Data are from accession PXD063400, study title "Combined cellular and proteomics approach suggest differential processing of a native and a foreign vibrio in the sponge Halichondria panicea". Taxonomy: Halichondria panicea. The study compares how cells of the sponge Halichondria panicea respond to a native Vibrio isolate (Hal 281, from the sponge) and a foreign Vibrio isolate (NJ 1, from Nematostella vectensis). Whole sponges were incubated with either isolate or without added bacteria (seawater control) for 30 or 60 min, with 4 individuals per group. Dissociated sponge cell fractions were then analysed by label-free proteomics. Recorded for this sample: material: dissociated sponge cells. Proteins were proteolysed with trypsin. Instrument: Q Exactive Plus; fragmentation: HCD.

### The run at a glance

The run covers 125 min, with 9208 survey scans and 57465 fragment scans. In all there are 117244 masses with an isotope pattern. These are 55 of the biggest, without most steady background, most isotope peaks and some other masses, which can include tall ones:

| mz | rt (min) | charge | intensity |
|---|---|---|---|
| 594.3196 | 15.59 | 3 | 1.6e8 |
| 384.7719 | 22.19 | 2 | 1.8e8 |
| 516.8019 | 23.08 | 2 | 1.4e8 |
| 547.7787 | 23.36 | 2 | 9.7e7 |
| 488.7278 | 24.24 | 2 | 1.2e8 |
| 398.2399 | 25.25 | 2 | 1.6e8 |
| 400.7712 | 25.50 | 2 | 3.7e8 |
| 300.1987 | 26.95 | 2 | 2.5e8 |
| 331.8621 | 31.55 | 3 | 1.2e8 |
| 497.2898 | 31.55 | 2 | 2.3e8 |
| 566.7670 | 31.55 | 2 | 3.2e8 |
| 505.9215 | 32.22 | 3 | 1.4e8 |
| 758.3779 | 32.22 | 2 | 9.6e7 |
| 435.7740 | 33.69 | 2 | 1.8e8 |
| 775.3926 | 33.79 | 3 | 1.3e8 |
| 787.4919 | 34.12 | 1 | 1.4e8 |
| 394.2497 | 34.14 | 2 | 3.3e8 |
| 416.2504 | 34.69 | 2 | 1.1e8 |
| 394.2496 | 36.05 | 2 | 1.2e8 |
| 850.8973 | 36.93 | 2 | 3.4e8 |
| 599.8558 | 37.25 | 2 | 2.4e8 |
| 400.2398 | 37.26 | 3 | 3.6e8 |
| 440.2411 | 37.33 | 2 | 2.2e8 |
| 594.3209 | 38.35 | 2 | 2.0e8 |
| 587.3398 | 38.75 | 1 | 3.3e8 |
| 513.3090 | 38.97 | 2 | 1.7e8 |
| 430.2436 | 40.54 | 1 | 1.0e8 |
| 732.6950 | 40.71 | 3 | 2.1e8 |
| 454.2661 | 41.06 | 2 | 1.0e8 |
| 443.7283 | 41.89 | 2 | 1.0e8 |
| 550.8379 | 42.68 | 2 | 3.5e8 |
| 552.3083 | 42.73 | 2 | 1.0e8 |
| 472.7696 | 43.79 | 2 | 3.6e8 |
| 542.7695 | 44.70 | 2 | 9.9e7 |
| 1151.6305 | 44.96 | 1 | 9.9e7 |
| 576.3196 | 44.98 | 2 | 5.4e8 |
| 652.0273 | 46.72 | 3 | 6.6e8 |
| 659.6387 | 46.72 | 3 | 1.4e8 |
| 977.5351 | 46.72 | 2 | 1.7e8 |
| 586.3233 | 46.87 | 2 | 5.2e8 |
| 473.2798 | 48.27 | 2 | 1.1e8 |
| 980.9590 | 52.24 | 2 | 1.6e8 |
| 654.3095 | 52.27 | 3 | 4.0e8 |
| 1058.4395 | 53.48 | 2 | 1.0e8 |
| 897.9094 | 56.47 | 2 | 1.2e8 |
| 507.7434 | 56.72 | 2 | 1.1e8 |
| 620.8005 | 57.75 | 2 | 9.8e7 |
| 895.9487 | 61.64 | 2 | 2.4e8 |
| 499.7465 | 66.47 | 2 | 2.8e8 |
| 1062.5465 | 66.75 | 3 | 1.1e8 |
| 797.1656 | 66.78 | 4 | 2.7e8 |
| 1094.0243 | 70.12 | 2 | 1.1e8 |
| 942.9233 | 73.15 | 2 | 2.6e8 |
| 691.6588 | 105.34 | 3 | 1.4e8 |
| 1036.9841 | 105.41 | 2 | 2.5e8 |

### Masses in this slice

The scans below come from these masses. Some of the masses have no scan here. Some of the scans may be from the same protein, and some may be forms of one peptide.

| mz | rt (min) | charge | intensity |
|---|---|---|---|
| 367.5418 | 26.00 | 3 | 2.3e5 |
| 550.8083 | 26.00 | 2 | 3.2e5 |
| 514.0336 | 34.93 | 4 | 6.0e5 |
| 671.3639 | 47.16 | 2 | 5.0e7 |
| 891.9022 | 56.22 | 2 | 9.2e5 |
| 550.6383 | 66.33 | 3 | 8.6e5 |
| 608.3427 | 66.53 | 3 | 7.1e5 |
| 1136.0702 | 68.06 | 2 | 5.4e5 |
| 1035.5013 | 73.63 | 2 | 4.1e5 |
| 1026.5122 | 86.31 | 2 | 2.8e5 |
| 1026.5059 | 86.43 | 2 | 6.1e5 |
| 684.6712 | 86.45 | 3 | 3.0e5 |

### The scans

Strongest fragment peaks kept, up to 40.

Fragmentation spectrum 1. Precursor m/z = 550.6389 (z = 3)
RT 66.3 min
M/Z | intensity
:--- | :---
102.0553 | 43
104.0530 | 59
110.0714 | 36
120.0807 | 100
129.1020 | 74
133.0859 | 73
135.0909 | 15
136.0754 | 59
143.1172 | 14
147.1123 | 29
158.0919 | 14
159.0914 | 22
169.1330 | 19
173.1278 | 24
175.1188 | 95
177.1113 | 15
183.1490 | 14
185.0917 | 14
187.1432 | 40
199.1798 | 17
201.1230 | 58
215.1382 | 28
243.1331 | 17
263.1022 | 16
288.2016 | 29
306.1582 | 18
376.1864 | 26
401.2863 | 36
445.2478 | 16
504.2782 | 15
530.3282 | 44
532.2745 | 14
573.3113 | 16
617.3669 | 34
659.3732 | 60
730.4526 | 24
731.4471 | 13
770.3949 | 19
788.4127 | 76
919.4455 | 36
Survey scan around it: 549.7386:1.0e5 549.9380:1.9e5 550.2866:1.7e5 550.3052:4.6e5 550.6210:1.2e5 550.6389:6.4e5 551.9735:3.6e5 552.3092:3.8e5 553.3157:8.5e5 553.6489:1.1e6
Identified fragments: 102.0553 imm(E), 104.0530 imm(M), 120.0807 imm(F), 158.0919 y1-NH3, 175.1188 y1, 215.1382 int. EL-CO, 243.1331 int. EL, 263.1022 int. DF, 288.2016 y2, 376.1864 int. DFL, 401.2863 y3, 504.2782 b4, 530.3282 y4, 573.3113 y9 2+, 617.3669 b5, 659.3732 y5, 730.4526 b6, 770.3949 y6-H2O, 788.4127 y6, 919.4455 y7
Best candidate: IKDFLLMEEELIR isolated at M+1 99%
Source protein: 26S proteasome regulatory subunit 4 (A0A3S8NUZ7, Halichondria panicea)

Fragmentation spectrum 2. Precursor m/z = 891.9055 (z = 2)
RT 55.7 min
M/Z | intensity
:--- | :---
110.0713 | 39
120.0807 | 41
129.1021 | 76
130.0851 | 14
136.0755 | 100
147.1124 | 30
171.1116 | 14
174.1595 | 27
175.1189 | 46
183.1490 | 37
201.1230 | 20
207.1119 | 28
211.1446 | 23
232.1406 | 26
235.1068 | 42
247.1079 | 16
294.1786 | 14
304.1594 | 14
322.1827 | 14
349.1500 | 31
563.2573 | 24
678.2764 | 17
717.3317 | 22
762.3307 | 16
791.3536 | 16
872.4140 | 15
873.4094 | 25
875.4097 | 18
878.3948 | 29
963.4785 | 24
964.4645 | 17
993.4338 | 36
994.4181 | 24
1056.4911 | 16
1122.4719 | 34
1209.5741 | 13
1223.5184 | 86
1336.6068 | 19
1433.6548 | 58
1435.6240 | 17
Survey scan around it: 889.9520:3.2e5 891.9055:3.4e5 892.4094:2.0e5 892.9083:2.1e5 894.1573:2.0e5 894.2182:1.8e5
Identified fragments: 136.0755 imm(Y), 175.1189 y1, 183.1490 int. PL-CO, 201.1230 int. SL, 207.1119 a2, 211.1446 int. PL, 235.1068 b2, 304.1594 y2, 349.1500 b3, 563.2573 y4, 717.3317 y12 2+, 878.3948 y7, 993.4338 y8, 1122.4719 y9, 1223.5184 y10, 1336.6068 y11, 1433.6548 y12
Best candidate: YANPLTEDSLDQMER isolated at M+1 99%
Source protein: Ferrochelatase (A0A6C0SNW7, Halichondria panicea)

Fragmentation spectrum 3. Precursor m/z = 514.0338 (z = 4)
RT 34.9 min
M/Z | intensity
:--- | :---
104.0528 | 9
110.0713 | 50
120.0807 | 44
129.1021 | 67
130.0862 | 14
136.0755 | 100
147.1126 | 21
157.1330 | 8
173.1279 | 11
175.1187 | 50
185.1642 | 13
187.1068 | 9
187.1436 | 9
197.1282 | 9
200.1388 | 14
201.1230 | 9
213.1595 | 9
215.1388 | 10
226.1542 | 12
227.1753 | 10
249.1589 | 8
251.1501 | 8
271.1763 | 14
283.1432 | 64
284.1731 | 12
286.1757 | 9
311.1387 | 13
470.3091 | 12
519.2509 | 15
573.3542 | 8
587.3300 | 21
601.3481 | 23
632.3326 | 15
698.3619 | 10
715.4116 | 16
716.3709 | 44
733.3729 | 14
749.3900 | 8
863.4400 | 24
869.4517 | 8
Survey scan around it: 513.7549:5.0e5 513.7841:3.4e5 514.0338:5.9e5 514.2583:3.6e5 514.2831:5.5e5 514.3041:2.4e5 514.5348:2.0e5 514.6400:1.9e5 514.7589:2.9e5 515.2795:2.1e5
Identified fragments: 110.0713 imm(H), 175.1187 y1, 519.2509 y4, 632.3326 y5, 716.3709 y6-NH3, 733.3729 y6, 749.3900 y13 2+
Best candidate: KDVIVAKDEIAHTLTENR isolated at M+1 90%
Source protein: non-specific serine/threonine protein kinase (A0A6C0SMX4, Halichondria panicea)

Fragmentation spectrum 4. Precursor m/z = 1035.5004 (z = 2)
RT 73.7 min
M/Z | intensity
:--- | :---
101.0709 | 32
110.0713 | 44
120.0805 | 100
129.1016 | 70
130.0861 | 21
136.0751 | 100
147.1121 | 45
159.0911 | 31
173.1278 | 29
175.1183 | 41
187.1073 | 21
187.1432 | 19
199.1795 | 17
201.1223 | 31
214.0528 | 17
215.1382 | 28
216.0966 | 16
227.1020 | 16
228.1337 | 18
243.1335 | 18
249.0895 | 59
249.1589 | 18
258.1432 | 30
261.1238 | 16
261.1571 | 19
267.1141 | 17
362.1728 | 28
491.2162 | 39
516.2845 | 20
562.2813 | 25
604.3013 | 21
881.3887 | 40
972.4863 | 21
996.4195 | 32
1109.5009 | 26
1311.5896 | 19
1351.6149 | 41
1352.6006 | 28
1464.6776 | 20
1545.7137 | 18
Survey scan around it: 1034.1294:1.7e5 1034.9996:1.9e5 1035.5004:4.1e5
Identified fragments: 101.0709 imm(Q), 120.0805 imm(F), 129.1016 y1-H2O, 130.0861 y1-NH3, 147.1121 y1, 249.0895 b2, 362.1728 b3, 491.2162 b4, 562.2813 y6, 604.3013 b5, 881.3887 y9, 996.4195 y10, 1109.5009 y11, 1351.6149 y13, 1464.6776 y14
Best candidate: TM[Oxidation]LELLNQLDGFDSGGDVK isolated at M+2 99%
Source protein: 26S proteasome regulatory subunit 4 (A0A3S8NUZ7, Halichondria panicea)

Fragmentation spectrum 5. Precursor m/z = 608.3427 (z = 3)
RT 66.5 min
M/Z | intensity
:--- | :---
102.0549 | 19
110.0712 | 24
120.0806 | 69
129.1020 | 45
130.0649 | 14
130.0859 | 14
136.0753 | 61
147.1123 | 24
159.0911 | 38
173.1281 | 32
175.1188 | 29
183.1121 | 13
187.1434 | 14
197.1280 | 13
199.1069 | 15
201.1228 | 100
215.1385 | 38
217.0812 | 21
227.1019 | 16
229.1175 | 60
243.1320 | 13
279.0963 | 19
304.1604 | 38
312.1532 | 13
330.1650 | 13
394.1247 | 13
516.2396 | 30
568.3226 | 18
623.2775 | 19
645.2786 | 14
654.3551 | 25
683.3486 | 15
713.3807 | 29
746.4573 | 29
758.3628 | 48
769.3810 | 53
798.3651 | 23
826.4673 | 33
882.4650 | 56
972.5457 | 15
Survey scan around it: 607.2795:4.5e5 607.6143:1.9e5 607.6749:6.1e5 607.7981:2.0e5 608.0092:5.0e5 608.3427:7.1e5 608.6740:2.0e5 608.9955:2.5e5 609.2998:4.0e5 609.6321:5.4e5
Identified fragments: 102.0549 imm(E), 110.0712 imm(H), 129.1020 y1-H2O, 130.0859 y1-NH3, 147.1123 y1, 201.1228 a2, 229.1175 b2, 654.3551 y6, 713.3807 b6, 769.3810 y7, 826.4673 b7, 882.4650 y8
Best candidate: DLKLENLLLDAEGHIK isolated at M+2 90%
Source protein: non-specific serine/threonine protein kinase (A0A6C0SMX4, Halichondria panicea)

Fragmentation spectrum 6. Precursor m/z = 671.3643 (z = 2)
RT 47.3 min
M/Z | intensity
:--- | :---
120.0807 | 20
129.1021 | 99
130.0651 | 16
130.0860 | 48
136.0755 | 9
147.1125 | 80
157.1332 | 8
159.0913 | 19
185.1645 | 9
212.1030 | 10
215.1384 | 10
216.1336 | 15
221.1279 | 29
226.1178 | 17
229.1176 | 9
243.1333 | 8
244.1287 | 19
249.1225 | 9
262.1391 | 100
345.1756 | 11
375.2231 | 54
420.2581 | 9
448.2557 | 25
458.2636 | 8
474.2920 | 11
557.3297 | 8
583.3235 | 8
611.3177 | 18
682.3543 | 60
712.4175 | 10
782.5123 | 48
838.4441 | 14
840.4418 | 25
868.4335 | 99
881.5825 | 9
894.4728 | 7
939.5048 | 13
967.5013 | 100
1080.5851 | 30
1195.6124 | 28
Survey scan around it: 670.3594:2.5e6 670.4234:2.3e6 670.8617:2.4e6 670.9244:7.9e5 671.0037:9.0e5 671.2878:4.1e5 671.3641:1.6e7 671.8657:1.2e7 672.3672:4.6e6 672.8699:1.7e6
Identified fragments: 129.1021 y1-H2O, 130.0860 y1-NH3, 147.1125 y1, 215.1384 a2, 243.1333 b2, 244.1287 y2-H2O, 262.1391 y2, 1080.5851 y10-NH3
Best candidate: IEPNVNILANDK isolated at M+2 30%; or IEPNVNILAN[Deamidated]DK isolated at M+1 10%
Source protein: non-specific serine/threonine protein kinase (A0A6C0SMX4, Halichondria panicea), if the peptide is right

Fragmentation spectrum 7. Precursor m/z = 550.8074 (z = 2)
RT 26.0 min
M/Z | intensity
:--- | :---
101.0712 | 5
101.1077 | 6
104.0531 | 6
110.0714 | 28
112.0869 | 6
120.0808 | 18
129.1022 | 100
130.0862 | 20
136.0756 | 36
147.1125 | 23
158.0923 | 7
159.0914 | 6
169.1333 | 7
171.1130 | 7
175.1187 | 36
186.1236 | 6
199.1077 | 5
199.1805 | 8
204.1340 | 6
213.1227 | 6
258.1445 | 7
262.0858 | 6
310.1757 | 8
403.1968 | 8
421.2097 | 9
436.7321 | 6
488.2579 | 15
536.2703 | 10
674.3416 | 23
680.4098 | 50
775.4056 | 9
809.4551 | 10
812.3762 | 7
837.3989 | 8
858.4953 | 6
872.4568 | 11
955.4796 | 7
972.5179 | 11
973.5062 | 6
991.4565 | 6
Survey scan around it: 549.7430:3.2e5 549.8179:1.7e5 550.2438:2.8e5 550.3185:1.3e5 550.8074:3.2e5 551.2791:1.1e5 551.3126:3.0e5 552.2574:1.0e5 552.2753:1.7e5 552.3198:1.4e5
Identified fragments: 101.1077 a1, 112.0869 imm(R-NH3), 136.0756 imm(Y), 158.0923 y1-NH3, 175.1187 y1, 403.1968 b3-H2O, 421.2097 b3, 680.4098 y6, 809.4551 y7, 972.5179 y8
Best candidate: KYEPPLPTR 98%
Source protein: 26S proteasome regulatory subunit 4 (A0A3S8NUZ7, Halichondria panicea)

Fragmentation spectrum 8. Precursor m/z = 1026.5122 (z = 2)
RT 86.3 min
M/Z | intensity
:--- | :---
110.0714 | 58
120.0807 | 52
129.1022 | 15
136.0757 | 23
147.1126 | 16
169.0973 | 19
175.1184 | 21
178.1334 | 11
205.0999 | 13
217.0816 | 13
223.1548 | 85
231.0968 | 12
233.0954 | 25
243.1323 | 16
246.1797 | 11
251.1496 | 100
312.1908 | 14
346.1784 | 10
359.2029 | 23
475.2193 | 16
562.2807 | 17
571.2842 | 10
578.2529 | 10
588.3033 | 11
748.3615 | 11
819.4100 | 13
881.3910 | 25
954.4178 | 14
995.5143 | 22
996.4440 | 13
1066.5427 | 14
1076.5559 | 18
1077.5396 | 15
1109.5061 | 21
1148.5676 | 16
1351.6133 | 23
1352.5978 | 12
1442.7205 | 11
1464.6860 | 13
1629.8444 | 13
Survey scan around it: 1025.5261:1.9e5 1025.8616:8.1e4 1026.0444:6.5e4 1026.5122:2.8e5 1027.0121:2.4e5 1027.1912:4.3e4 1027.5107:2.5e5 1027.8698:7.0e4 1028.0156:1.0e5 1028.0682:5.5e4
Identified fragments: 120.0807 imm(F), 129.1022 y1-H2O, 147.1126 y1, 205.0999 a2, 233.0954 b2, 246.1797 y2, 346.1784 b3, 475.2193 b4, 562.2807 y6, 588.3033 b5, 881.3910 y9, 1109.5061 y11, 1351.6133 y13, 1464.6860 y14
Best candidate: TMLELLNQLDGFDSGGDVK 90%
Source protein: 26S proteasome regulatory subunit 4 (A0A3S8NUZ7, Halichondria panicea)

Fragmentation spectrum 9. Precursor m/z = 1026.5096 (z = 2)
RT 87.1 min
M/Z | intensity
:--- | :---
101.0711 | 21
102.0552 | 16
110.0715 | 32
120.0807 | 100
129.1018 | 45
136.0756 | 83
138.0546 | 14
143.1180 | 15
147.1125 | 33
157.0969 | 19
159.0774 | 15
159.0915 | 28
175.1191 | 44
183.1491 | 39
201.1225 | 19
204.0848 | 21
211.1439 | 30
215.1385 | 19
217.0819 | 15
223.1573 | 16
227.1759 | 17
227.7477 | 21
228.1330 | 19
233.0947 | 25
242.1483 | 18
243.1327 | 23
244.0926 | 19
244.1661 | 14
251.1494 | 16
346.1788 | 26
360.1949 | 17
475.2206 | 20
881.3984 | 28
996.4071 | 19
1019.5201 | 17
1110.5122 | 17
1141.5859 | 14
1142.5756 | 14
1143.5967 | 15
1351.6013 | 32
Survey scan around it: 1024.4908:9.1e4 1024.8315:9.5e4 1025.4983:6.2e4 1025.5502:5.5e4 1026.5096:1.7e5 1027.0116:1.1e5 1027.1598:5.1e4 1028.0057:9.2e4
The same precursor as scan 8. Shared peaks include that scan's b2, b3, b4, y1, y9 and y13.
Identified fragments: 101.0711 imm(Q), 102.0552 imm(E), 120.0807 imm(F), 129.1018 y1-H2O, 147.1125 y1, 233.0947 b2, 346.1788 b3, 475.2206 b4, 881.3984 y9, 1351.6013 y13
Best candidate: TMLELLNQLDGFDSGGDVK 85%
Source protein: 26S proteasome regulatory subunit 4 (A0A3S8NUZ7, Halichondria panicea)

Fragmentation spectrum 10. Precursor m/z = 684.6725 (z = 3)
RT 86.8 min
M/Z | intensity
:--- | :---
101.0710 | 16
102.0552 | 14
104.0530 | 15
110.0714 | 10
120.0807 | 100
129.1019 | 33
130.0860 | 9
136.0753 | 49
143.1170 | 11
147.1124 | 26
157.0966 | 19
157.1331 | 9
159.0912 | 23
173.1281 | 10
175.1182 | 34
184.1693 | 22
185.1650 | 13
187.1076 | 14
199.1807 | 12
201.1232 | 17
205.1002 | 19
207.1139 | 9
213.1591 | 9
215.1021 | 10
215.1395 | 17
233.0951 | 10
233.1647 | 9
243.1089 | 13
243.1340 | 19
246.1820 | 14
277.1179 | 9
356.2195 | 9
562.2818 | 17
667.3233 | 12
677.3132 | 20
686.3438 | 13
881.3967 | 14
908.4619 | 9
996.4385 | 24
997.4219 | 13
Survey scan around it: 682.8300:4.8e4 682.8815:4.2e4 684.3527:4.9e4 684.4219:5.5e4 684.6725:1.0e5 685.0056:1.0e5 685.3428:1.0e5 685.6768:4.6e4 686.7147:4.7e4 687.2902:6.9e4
The same neutral mass as scan 9, at another charge and at about the same time. The peaks in common include scan 9's b2, y1 and y9.
Identified fragments: 101.0710 imm(Q), 102.0552 imm(E), 104.0530 imm(M), 120.0807 imm(F), 129.1019 y1-H2O, 130.0860 y1-NH3, 147.1124 y1, 205.1002 a2, 233.0951 b2, 246.1820 y2, 356.2195 int. LEL, 562.2818 y6, 677.3132 y7, 881.3967 y9, 996.4385 y10
Best candidate: TMLELLNQLDGFDSGGDVK 90%
Source protein: 26S proteasome regulatory subunit 4 (A0A3S8NUZ7, Halichondria panicea)

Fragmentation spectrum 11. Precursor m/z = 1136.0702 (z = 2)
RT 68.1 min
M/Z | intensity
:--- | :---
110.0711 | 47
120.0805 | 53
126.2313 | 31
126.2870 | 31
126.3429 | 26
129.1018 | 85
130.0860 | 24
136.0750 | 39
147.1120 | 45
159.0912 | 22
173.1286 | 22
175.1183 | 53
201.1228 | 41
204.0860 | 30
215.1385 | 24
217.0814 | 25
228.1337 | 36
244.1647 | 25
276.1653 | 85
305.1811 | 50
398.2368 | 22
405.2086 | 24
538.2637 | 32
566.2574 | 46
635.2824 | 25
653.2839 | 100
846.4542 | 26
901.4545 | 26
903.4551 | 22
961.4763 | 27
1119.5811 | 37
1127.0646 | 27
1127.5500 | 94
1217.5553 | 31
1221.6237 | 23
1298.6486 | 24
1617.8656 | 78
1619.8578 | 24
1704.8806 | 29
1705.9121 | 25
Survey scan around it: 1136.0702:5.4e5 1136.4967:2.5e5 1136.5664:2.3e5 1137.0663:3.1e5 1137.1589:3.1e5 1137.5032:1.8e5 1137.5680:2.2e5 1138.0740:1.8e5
Identified fragments: 110.0711 imm(H), 120.0805 imm(F), 129.1018 y1-H2O, 130.0860 y1-NH3, 147.1120 y1, 305.1811 y3, 566.2574 b5, 635.2824 b6-H2O, 653.2839 b6, 846.4542 y8, 961.4763 y9, 1127.0646 precursor-NH3 2+, 1221.6237 y11, 1617.8656 y15, 1704.8806 y16
Best candidate: VAEEHSPSIVFIDEIDAIGTK isolated at M+1 90%
Source protein: 26S proteasome regulatory subunit 4 (A0A3S8NUZ7, Halichondria panicea)

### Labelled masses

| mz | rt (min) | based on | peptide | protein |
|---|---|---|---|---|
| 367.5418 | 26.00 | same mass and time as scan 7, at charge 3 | KYEPPLPTR | 26S proteasome regulatory subunit 4 (A0A3S8NUZ7) |
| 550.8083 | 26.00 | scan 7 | KYEPPLPTR | 26S proteasome regulatory subunit 4 (A0A3S8NUZ7) |
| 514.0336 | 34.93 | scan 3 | KDVIVAKDEIAHTLTENR isolated at M+1 | non-specific serine/threonine protein kinase (A0A6C0SMX4) |
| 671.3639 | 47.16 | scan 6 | IEPNVNILANDK isolated at M+2 (only a guess) | non-specific serine/threonine protein kinase (A0A6C0SMX4), if the peptide is right |
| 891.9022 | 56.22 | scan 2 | YANPLTEDSLDQMER isolated at M+1 | Ferrochelatase (A0A6C0SNW7) |
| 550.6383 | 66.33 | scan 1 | IKDFLLMEEELIR isolated at M+1 | 26S proteasome regulatory subunit 4 (A0A3S8NUZ7) |
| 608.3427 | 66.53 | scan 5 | DLKLENLLLDAEGHIK isolated at M+2 | non-specific serine/threonine protein kinase (A0A6C0SMX4) |
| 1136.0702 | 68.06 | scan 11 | VAEEHSPSIVFIDEIDAIGTK isolated at M+1 | 26S proteasome regulatory subunit 4 (A0A3S8NUZ7) |
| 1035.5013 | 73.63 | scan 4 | TM[Oxidation]LELLNQLDGFDSGGDVK isolated at M+2 | 26S proteasome regulatory subunit 4 (A0A3S8NUZ7) |
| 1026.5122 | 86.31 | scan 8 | TMLELLNQLDGFDSGGDVK | 26S proteasome regulatory subunit 4 (A0A3S8NUZ7) |
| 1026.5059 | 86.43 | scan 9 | TMLELLNQLDGFDSGGDVK | 26S proteasome regulatory subunit 4 (A0A3S8NUZ7) |
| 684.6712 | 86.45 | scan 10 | TMLELLNQLDGFDSGGDVK | 26S proteasome regulatory subunit 4 (A0A3S8NUZ7) |

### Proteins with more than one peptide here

- Scans 1, 4, 7, 8, 9, 10 and 11: 4 peptides of 26S proteasome regulatory subunit 4 (A0A3S8NUZ7, Halichondria panicea). These scans cover residues 27-35, 70-82, 275-295 and 310-328 of its 442 residues.
- Scans 3 and 5: 2 peptides of non-specific serine/threonine protein kinase (A0A6C0SMX4, Halichondria panicea). These scans cover residues 177-194 and 267-282 of its 475 residues. Scan 6 may belong here too.